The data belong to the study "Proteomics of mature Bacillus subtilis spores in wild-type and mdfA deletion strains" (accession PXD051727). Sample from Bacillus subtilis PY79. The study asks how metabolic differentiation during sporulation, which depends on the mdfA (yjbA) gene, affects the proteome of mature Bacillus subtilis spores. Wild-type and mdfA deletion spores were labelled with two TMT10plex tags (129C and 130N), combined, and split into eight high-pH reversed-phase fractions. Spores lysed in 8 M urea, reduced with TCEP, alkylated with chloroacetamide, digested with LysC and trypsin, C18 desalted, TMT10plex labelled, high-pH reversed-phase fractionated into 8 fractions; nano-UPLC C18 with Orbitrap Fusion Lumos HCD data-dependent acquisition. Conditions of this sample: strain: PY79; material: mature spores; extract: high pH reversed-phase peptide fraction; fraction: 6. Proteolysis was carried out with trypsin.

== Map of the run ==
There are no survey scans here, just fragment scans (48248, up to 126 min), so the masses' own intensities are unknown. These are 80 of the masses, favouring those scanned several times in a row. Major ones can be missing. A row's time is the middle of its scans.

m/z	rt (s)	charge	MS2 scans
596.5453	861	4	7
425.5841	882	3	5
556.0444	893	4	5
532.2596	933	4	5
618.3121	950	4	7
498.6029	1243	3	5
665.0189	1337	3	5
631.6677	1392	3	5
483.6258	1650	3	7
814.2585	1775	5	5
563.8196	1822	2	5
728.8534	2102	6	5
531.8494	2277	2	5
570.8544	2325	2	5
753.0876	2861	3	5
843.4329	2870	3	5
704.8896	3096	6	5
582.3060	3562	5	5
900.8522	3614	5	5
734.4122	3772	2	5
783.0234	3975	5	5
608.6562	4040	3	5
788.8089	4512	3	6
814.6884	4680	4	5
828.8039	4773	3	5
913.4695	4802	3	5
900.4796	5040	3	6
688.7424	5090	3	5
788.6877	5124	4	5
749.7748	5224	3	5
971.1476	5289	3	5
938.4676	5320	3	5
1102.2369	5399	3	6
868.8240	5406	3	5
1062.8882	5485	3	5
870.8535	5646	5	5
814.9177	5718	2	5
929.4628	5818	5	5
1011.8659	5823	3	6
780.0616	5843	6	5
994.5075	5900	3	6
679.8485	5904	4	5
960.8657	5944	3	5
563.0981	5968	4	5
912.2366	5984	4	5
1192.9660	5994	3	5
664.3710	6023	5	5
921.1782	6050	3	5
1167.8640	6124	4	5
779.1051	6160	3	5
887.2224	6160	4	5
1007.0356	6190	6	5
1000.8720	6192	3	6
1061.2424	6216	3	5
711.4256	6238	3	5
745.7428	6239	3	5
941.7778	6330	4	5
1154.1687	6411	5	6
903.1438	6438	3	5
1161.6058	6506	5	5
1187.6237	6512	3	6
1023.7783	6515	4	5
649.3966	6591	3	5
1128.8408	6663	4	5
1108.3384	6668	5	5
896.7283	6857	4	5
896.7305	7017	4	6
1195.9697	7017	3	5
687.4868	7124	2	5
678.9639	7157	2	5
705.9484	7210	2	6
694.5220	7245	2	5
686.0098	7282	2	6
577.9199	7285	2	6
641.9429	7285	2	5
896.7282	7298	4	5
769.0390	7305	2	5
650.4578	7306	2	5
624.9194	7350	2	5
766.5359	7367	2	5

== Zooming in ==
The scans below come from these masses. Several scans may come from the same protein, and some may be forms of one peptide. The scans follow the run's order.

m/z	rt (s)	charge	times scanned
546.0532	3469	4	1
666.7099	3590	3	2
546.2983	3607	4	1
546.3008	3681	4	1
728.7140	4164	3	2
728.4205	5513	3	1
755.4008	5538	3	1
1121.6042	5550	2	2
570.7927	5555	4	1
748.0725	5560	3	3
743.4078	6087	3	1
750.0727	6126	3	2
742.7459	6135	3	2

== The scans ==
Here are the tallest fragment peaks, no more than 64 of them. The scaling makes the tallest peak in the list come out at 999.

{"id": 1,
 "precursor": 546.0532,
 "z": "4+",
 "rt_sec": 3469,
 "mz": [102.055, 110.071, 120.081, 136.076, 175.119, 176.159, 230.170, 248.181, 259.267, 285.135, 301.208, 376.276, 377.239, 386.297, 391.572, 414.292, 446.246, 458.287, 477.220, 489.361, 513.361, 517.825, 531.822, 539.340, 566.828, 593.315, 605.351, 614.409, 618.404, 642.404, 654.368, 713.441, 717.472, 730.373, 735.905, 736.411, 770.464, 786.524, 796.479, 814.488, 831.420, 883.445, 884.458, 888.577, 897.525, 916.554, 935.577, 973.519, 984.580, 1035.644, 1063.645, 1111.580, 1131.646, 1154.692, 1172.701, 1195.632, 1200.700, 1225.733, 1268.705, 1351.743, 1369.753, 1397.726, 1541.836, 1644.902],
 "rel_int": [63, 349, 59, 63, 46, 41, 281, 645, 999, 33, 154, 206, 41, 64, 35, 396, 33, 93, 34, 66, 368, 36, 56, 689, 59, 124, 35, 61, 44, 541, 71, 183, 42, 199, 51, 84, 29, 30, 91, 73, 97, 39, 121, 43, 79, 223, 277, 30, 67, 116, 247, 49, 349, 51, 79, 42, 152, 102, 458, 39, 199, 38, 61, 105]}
Matched peaks: 175.119 y1; 883.445 y7; 301.208 b1; 786.524 b3; 458.287 b4++; 531.822 b5++; 102.055 immonium E; 110.071 immonium H; 120.081 immonium F; 136.076 immonium Y; 230.170 cleaved tag
Best match: (+229.16)-AK(+229.16)QEFHVGNLYFNR (good)

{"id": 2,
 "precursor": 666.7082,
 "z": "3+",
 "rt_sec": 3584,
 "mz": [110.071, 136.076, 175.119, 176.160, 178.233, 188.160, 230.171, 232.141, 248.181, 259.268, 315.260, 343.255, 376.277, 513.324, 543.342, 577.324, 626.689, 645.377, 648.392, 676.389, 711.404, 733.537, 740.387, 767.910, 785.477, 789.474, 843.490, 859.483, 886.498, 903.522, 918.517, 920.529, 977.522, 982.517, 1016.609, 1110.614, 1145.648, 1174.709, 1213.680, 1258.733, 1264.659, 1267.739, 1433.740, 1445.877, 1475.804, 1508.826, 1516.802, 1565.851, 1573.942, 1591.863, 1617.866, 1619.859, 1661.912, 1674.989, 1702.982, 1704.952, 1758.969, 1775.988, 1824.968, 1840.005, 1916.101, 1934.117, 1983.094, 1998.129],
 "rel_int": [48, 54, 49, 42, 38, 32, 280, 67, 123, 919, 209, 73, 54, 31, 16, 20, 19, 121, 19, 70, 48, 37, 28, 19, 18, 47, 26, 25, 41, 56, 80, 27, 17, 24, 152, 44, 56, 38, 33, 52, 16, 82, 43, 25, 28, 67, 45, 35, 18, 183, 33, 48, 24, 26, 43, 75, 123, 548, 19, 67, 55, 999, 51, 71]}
Matched peaks: 175.119 y1; 232.141 y2; 903.522 y6; 1016.609 y7; 1145.648 y8; 1258.733 y9; 711.404 y10++; 1508.826 y11; 343.255 b1; 577.324 b3; 740.387 b4; 982.517 b6; 886.498 y6-NH3; 1591.863 y12-CH4SO; 513.324 b3-CH4SO; 676.389 b4-CH4SO; 789.474 b5-CH4SO; 918.517 b6-CH4SO; 1445.877 b9-CH4SO; 1573.942 b10-CH4SO; 1702.982 b11-CH4SO; 315.260 a1; 645.377 p-CH4SO+++; 136.076 immonium Y; 230.171 cleaved tag
Best match: (+229.16)-IM(+15.99)SYIEIGK(+229.16)QEGR (firm)

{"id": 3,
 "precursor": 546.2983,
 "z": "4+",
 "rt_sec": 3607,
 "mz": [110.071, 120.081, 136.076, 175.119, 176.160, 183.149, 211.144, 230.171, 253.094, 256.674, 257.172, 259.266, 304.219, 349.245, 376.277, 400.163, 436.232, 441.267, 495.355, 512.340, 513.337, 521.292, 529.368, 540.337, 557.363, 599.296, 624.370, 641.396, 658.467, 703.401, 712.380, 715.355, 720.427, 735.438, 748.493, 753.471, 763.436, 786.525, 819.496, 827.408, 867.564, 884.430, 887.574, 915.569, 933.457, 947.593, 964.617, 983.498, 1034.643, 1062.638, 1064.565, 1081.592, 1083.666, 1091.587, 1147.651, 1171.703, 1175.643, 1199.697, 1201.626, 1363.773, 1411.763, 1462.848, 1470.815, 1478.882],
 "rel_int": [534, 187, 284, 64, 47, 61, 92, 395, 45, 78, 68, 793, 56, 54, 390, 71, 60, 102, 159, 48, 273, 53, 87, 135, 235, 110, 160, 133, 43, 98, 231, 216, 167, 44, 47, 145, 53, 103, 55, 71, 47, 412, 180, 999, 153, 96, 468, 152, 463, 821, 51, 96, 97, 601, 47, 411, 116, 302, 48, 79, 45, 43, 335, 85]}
Relative to scan 1, the neutral mass is about 0.98 Da heavier. The peaks in common include that scan's b3 and y1. Shifted by that mass: that scan's y7 to 884.430.
Matched peaks: 175.119 y1; 436.232 y3; 599.296 y4; 712.380 y5; 827.408 y6; 884.430 y7; 983.498 y8; 658.467 b2; 786.525 b3; 915.569 b4; 1062.638 b5; 1199.697 b6; 1470.815 b9; 887.574 a4; 1034.643 a5; 1171.703 a6; 110.071 immonium H; 120.081 immonium F; 136.076 immonium Y; 230.171 cleaved tag
Best match: (+229.16)-AK(+229.16)QEFHVGN(+0.98)LYFNR (firm)

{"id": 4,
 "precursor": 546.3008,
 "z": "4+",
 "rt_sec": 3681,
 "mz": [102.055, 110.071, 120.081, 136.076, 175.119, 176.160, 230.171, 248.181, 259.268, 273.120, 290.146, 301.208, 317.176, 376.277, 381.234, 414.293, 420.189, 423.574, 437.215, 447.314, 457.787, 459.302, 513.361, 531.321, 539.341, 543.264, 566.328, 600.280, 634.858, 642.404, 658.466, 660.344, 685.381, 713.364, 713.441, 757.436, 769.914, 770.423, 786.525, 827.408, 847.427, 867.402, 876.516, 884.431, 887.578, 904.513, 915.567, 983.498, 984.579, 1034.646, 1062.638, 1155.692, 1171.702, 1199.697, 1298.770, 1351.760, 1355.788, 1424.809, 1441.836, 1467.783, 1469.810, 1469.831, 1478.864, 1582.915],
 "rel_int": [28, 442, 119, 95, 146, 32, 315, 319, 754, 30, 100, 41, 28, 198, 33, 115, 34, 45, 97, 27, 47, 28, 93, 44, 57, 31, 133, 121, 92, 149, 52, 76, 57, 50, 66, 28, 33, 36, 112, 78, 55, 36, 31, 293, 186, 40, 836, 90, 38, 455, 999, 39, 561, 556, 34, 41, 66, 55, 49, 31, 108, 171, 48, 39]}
Same precursor as scan 3. A modification may sit on another residue here, which would move the fragments between the two sites. Shared peaks include scan 3's b3, b4, b5, b6, y1, y6, y7 and y8.
Matched peaks: 175.119 y1; 290.146 y2; 437.215 y3; 600.280 y4; 713.364 y5; 827.408 y6; 884.431 y7; 983.498 y8; 301.208 b1; 658.466 b2; 786.525 b3; 915.567 b4; 1062.638 b5; 1199.697 b6; 1298.770 b7; 1355.788 b8; 1469.831 b9; 1582.915 b10; 273.120 y2-NH3; 420.189 y3-NH3; 867.402 y7-NH3; 887.578 a4; 1034.646 a5; 1171.702 a6; 1441.836 a9; 102.055 immonium E; 110.071 immonium H; 120.081 immonium F; 136.076 immonium Y; 230.171 cleaved tag
Best match: (+229.16)-AK(+229.16)QEFHVGNLYFN(+0.98)R (firm)

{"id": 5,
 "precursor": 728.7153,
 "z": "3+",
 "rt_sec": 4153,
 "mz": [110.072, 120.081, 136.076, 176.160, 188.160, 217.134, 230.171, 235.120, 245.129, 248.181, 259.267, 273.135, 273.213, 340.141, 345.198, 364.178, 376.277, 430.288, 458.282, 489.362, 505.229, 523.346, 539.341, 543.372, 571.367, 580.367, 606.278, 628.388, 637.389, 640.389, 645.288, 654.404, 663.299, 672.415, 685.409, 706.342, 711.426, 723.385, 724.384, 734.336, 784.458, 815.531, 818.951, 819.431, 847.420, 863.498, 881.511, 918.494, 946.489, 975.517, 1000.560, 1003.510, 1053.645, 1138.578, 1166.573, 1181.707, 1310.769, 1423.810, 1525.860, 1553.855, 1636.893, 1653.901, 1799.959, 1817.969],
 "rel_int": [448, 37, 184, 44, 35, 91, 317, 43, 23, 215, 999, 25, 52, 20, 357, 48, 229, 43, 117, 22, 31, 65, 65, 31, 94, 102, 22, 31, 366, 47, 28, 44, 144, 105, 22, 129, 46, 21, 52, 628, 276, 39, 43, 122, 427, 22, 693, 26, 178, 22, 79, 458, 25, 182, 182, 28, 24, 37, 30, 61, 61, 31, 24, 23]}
Matched peaks: 376.277 y1; 523.346 y2; 580.367 y3; 637.389 y4; 784.458 y5; 881.511 y6; 345.198 b1; 505.229 b2; 606.278 b3; 663.299 b4; 734.336 b5; 847.420 b6; 946.489 b7; 1003.510 b8; 1166.573 b9; 645.288 b4-H2O; 706.342 a5; 819.431 a6; 918.494 a7; 975.517 a8; 1138.578 a9; 217.134 int PF-CO; 235.120 int HP; 245.129 int PF; 110.072 immonium H; 120.081 immonium F; 136.076 immonium Y; 230.171 cleaved tag
Best match: (+229.16)-N(+0.98)C(+57.02)TGAIVGYHPFGGFK(+229.16) (firm)

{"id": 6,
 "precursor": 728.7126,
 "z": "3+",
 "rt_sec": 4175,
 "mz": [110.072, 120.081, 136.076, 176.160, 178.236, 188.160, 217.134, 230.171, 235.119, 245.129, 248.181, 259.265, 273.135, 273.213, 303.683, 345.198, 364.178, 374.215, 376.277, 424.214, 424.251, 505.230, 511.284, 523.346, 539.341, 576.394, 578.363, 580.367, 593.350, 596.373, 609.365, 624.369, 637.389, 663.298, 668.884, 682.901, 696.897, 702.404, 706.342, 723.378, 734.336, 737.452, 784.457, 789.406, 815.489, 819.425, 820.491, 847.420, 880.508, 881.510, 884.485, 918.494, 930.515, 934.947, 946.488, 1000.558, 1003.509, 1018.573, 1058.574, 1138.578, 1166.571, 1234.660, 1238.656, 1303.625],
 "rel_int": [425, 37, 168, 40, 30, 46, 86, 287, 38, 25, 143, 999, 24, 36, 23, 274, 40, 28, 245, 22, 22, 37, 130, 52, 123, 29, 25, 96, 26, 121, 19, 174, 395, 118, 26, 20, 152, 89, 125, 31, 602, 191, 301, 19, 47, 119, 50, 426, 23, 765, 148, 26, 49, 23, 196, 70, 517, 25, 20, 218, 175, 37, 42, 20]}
Same precursor as scan 5 and at about the same time. Shared peaks include that scan's b8, b9, y1, y2, y3, y4, y5 and y6.
Matched peaks: 376.277 y1; 523.346 y2; 580.367 y3; 637.389 y4; 784.457 y5; 881.510 y6; 1018.573 y7; 1238.656 y9; 345.198 b1; 505.230 b2; 663.298 b4; 734.336 b5; 847.420 b6; 946.488 b7; 1003.509 b8; 1166.571 b9; 1303.625 b10; 706.342 a5; 819.425 a6; 918.494 a7; 1138.578 a9; 217.134 int PF-CO; 235.119 int HP; 245.129 int PF; 110.072 immonium H; 120.081 immonium F; 136.076 immonium Y; 230.171 cleaved tag
Best match: (+229.16)-N(+0.98)C(+57.02)TGAIVGYHPFGGFK(+229.16) (firm)

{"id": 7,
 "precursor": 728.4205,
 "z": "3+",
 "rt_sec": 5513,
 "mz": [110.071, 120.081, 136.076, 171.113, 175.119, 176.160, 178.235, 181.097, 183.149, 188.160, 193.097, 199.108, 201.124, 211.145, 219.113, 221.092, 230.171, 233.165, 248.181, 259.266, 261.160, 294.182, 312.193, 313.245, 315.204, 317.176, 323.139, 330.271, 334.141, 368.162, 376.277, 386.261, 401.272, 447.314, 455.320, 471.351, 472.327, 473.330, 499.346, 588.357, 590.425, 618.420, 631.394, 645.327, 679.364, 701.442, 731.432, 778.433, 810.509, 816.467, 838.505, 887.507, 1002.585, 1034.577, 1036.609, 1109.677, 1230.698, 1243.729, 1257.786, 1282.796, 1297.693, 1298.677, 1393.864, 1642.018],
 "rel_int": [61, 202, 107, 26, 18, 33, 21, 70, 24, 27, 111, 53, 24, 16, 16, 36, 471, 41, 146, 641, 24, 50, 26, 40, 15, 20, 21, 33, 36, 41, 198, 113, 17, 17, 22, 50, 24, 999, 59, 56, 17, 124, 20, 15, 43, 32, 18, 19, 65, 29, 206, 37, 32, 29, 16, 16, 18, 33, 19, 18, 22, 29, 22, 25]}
Matched peaks: 376.277 y1; 473.330 y2; 588.357 y3; 701.442 y4; 816.467 y5; 887.507 y6; 1034.577 y7; 221.092 b2; 368.162 b3; 838.505 b5; 1036.609 b7; 455.320 y2-H2O; 1230.698 y9-H2O; 193.097 a2; 810.509 a5; 171.113 int PT-CO; 181.097 int PT-H2O; 199.108 int PT; 219.113 int FA; 233.165 int FI-CO; 261.160 int FI; 294.182 int PTI-H2O; 312.193 int PTI; 334.141 int FAD; 471.351 int IK(+229.16); 618.420 int FIK(+229.16); 645.327 int PTIFAD; 120.081 immonium F; 136.076 immonium Y; 230.171 cleaved tag
Best match: GYFIK(+229.16)PTIFADLDPK(+229.16) (firm)

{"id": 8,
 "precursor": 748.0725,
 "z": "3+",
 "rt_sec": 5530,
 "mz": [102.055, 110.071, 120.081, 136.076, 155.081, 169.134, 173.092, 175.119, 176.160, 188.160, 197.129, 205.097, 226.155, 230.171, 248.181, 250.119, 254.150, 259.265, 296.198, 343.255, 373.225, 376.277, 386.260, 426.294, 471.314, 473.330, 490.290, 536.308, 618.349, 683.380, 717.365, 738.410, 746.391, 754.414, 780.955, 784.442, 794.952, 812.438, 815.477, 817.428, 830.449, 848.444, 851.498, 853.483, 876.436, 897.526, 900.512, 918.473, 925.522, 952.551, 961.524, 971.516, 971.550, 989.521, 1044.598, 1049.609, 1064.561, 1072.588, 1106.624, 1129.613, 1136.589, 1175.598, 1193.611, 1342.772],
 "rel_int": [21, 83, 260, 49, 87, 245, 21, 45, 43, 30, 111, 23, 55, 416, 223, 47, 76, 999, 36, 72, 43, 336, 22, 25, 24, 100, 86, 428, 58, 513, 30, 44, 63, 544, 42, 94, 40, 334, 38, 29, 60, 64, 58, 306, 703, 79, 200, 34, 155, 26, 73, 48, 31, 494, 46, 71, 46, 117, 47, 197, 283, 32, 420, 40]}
Matched peaks: 376.277 y1; 536.308 y2; 683.380 y3; 754.414 y4; 853.483 y5; 952.551 y6; 1049.609 y7; 1106.624 y8; 343.255 b1; 490.290 b2; 618.349 b3; 876.436 b5; 989.521 b6; 1136.589 b7; 1193.611 b8; 426.294 b2-CH4SO; 812.438 b5-CH4SO; 925.522 b6-CH4SO; 971.516 b6-H2O; 1072.588 b7-CH4SO; 1129.613 b8-CH4SO; 1175.598 b8-H2O; 848.444 a5; 961.524 a6; 155.081 int GP; 169.134 int PV-CO; 197.129 int PV; 205.097 int FG; 254.150 int GPV; 296.198 int PVV; 102.055 immonium E; 120.081 immonium F; 230.171 cleaved tag
Best match: (+229.16)-LM(+15.99)QEEIFGPVVAFC(+57.02)K(+229.16) (firm)

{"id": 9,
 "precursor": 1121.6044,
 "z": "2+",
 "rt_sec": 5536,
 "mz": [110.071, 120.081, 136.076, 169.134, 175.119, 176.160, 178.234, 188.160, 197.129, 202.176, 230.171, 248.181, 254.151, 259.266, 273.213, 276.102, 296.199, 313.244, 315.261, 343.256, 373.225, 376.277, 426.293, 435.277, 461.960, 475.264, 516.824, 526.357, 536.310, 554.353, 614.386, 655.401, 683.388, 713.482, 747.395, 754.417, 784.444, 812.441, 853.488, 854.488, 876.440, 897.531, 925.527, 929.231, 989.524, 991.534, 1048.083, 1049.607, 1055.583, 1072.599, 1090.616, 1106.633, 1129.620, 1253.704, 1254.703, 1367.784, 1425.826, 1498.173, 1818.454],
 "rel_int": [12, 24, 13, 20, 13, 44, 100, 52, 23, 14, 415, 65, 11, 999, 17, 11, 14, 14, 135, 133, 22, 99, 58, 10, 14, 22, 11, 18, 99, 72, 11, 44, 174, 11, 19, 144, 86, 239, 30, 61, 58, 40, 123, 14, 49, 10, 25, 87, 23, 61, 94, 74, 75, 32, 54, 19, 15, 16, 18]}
Same neutral mass as scan 8, in a different charge state and at about the same time. Shared peaks include scan 8's b6, y1, y2, y3, y4, y5, y7 and y8.
Matched peaks: 376.277 y1; 536.310 y2; 683.388 y3; 754.417 y4; 853.488 y5; 1049.607 y7; 1106.633 y8; 1253.704 y9; 343.256 b1; 747.395 b4; 876.440 b5; 989.524 b6; 426.293 b2-CH4SO; 554.353 b3-CH4SO; 812.441 b5-CH4SO; 925.527 b6-CH4SO; 1072.599 b7-CH4SO; 1129.620 b8-CH4SO; 315.261 a1; 254.151 int GPV; 296.199 int PVV; 120.081 immonium F; 230.171 cleaved tag
Best match: (+229.16)-LM(+15.99)QEEIFGPVVAFC(+57.02)K(+229.16) (firm)

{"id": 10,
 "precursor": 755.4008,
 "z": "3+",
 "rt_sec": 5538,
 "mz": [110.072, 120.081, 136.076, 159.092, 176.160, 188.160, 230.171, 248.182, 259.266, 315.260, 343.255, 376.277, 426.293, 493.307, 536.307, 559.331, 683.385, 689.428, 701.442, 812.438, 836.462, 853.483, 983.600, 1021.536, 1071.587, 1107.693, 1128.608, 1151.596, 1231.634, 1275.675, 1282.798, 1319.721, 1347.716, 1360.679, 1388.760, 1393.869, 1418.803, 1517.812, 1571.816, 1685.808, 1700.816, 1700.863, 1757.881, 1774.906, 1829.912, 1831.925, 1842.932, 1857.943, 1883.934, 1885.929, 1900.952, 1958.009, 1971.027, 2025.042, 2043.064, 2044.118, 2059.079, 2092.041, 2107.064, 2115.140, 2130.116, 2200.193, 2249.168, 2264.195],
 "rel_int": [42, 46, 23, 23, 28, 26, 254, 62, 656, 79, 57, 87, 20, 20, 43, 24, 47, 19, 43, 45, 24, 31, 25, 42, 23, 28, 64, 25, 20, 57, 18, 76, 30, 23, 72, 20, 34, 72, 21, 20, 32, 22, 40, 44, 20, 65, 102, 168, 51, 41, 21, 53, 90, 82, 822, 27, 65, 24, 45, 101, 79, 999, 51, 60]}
Matched peaks: none
Best match: not identified

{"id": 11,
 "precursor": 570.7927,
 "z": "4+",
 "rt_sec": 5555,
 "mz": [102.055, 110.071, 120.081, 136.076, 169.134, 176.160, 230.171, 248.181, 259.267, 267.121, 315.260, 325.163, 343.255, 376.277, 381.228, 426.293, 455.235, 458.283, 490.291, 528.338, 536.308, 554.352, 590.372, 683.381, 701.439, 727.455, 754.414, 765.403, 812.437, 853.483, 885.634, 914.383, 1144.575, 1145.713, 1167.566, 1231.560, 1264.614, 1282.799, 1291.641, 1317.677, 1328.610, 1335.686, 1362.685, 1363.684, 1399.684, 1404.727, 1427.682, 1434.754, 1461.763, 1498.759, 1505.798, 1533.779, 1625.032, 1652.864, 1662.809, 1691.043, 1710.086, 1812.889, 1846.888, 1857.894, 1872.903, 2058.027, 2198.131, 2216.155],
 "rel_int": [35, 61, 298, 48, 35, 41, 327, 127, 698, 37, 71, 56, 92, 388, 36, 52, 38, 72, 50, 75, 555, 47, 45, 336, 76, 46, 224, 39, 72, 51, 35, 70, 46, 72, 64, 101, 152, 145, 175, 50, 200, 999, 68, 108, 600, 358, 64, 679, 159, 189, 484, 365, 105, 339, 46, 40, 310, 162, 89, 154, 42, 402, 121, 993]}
Matched peaks: none
Best match: no reliable match

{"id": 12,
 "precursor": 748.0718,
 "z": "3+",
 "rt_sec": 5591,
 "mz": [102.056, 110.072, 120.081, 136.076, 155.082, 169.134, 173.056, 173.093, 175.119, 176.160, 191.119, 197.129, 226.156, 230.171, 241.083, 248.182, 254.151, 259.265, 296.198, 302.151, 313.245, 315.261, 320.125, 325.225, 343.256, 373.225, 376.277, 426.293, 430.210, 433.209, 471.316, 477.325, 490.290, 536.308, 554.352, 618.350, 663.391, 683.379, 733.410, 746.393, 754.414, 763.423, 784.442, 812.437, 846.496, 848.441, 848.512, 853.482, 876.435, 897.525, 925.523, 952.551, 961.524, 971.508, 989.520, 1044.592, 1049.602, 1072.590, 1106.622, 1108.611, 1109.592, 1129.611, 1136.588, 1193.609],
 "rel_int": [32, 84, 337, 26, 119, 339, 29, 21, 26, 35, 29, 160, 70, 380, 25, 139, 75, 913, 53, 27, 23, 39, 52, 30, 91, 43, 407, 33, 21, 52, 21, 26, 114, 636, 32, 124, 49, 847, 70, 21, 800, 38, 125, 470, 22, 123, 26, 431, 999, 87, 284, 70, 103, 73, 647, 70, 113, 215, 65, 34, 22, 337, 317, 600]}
The same neutral mass as scan 9, in a different charge state. Shared peaks include that scan's b6, y1, y2, y3, y4, y5, y7 and y8.
Matched peaks: 376.277 y1; 536.308 y2; 683.379 y3; 754.414 y4; 853.482 y5; 952.551 y6; 1049.602 y7; 1106.622 y8; 343.256 b1; 490.290 b2; 618.350 b3; 876.435 b5; 989.520 b6; 1136.588 b7; 1193.609 b8; 426.293 b2-CH4SO; 554.352 b3-CH4SO; 812.437 b5-CH4SO; 925.523 b6-CH4SO; 971.508 b6-H2O; 1072.590 b7-CH4SO; 1129.611 b8-CH4SO; 315.261 a1; 848.441 a5; 961.524 a6; 155.082 int GP; 169.134 int PV-CO; 197.129 int PV; 254.151 int GPV; 296.198 int PVV; 302.151 int FGP; 102.056 immonium E; 120.081 immonium F; 230.171 cleaved tag
Best match: (+229.16)-LM(+15.99)QEEIFGPVVAFC(+57.02)K(+229.16) (firm)

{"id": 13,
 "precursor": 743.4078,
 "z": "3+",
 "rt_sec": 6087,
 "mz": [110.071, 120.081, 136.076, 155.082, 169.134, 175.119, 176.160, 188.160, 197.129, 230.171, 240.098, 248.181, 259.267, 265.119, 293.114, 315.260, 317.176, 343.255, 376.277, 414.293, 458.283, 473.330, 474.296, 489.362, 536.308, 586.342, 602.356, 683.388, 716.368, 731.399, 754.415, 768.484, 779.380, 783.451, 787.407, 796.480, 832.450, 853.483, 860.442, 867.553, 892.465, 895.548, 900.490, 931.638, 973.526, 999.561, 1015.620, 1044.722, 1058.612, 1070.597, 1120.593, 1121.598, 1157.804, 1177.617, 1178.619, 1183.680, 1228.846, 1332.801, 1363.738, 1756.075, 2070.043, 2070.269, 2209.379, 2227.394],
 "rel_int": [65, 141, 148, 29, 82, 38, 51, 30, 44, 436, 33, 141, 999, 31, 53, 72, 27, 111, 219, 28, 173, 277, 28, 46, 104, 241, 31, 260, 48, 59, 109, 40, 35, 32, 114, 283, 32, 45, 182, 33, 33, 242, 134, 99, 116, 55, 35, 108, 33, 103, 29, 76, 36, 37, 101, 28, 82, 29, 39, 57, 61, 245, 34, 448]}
Matched peaks: 376.277 y1; 536.308 y2; 754.415 y4; 853.483 y5; 343.255 b1; 474.296 b2; 602.356 b3; 731.399 b4; 860.442 b5; 973.526 b6; 1120.593 b7; 1177.617 b8; 315.260 a1; 832.450 a5; 120.081 immonium F; 230.171 cleaved tag; 1121.598 b7 13C; 1178.619 b8 13C
Best match: (+229.16)-LMQEEIFGPVVAFC(+57.02)K(+229.16) at M+2 (firm)

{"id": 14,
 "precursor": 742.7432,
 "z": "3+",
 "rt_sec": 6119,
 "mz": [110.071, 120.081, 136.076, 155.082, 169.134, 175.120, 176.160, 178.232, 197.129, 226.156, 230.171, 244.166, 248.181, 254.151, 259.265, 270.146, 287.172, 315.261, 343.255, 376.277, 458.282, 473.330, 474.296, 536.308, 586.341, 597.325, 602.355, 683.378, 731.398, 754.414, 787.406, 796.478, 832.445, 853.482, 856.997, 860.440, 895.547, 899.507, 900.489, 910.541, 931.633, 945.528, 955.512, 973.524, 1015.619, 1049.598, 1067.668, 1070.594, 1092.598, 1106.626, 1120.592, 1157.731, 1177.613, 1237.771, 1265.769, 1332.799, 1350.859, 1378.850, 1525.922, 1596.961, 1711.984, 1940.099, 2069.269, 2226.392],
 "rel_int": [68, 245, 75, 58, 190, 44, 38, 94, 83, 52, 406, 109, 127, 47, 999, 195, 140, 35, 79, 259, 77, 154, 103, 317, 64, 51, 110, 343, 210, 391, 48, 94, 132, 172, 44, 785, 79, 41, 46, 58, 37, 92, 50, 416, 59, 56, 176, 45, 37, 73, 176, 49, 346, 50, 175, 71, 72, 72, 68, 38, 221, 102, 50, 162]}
Compared with scan 12, this peptide measures about 15.99 Da lighter. Shared peaks include that scan's b1, y1, y2, y3, y4, y5, y7 and y8. Moved by the same mass: scan 12's b2 to 474.296, b3 to 602.355, b5 to 860.440, b6 to 973.524, b7 to 1120.592.
Matched peaks: 376.277 y1; 536.308 y2; 683.378 y3; 754.414 y4; 853.482 y5; 1049.598 y7; 1106.626 y8; 343.255 b1; 474.296 b2; 602.355 b3; 731.398 b4; 860.440 b5; 973.524 b6; 1120.592 b7; 1177.613 b8; 955.512 b6-H2O; 315.261 a1; 832.445 a5; 945.528 a6; 1092.598 a7; 155.082 int GP; 169.134 int PV-CO; 197.129 int PV; 254.151 int GPV; 120.081 immonium F; 230.171 cleaved tag
Best match: (+229.16)-LMQEEIFGPVVAFC(+57.02)K(+229.16) (firm)

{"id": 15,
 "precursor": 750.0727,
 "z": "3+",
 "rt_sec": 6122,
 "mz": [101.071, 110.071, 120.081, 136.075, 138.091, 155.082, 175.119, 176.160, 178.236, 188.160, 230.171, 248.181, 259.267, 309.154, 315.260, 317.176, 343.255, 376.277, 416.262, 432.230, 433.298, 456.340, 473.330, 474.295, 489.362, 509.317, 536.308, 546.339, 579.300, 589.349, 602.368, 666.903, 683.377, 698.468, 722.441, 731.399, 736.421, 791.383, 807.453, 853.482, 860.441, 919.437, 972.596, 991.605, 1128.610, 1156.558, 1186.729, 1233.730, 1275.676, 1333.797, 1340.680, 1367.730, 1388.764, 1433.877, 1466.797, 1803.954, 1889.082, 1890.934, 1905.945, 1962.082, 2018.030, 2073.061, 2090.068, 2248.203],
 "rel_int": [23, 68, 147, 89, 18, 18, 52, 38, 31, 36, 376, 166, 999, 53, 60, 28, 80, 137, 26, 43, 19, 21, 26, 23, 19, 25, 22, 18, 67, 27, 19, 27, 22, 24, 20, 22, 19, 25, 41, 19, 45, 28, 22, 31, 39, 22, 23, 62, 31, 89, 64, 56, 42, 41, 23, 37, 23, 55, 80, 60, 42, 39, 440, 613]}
Matched peaks: none
Best match: unidentified

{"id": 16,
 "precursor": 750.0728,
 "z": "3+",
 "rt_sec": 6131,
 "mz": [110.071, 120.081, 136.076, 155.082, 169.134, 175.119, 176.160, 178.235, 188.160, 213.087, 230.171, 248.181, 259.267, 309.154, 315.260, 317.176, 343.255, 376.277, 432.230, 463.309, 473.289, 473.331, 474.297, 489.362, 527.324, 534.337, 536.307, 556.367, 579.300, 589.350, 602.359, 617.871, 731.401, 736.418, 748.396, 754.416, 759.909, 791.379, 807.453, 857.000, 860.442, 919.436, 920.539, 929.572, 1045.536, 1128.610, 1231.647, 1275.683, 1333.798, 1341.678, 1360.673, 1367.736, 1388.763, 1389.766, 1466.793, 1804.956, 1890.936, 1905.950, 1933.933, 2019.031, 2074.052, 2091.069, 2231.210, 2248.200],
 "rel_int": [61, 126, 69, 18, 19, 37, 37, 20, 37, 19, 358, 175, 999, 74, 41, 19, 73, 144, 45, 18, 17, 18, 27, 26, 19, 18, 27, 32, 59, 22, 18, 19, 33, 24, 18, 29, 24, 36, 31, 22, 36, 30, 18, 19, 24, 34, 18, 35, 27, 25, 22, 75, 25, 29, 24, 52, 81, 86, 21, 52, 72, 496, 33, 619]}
Matched peaks: none
Best match: unknown

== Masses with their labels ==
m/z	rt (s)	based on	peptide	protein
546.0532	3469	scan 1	(+229.16)-AK(+229.16)QEFHVGNLYFNR	putC
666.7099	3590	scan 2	(+229.16)-IM(+15.99)SYIEIGK(+229.16)QEGR	putC
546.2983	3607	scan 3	(+229.16)-AK(+229.16)QEFHVGN(+0.98)LYFNR	putC
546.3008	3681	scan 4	(+229.16)-AK(+229.16)QEFHVGNLYFN(+0.98)R	putC
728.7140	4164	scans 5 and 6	(+229.16)-N(+0.98)C(+57.02)TGAIVGYHPFGGFK(+229.16)	putC
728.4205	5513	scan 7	GYFIK(+229.16)PTIFADLDPK(+229.16)	putC
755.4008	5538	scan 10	unassigned	-
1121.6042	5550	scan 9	(+229.16)-LM(+15.99)QEEIFGPVVAFC(+57.02)K(+229.16)	putC
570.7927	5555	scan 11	unassigned	-
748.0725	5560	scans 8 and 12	(+229.16)-LM(+15.99)QEEIFGPVVAFC(+57.02)K(+229.16)	putC
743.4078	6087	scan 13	(+229.16)-LMQEEIFGPVVAFC(+57.02)K(+229.16) at M+2	putC
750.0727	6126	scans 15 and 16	unassigned	-
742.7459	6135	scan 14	(+229.16)-LMQEEIFGPVVAFC(+57.02)K(+229.16)	putC

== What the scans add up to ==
- Scans 1, 2, 3, 4, 5, 6, 7, 8, 9, 12, 13 and 14: 5 peptides of 1-pyrroline-5-carboxylate dehydrogenase 2 (putC, P94391). These scans cover residues 371-383, 395-409, 412-426 and 459-488 of its 515 residues.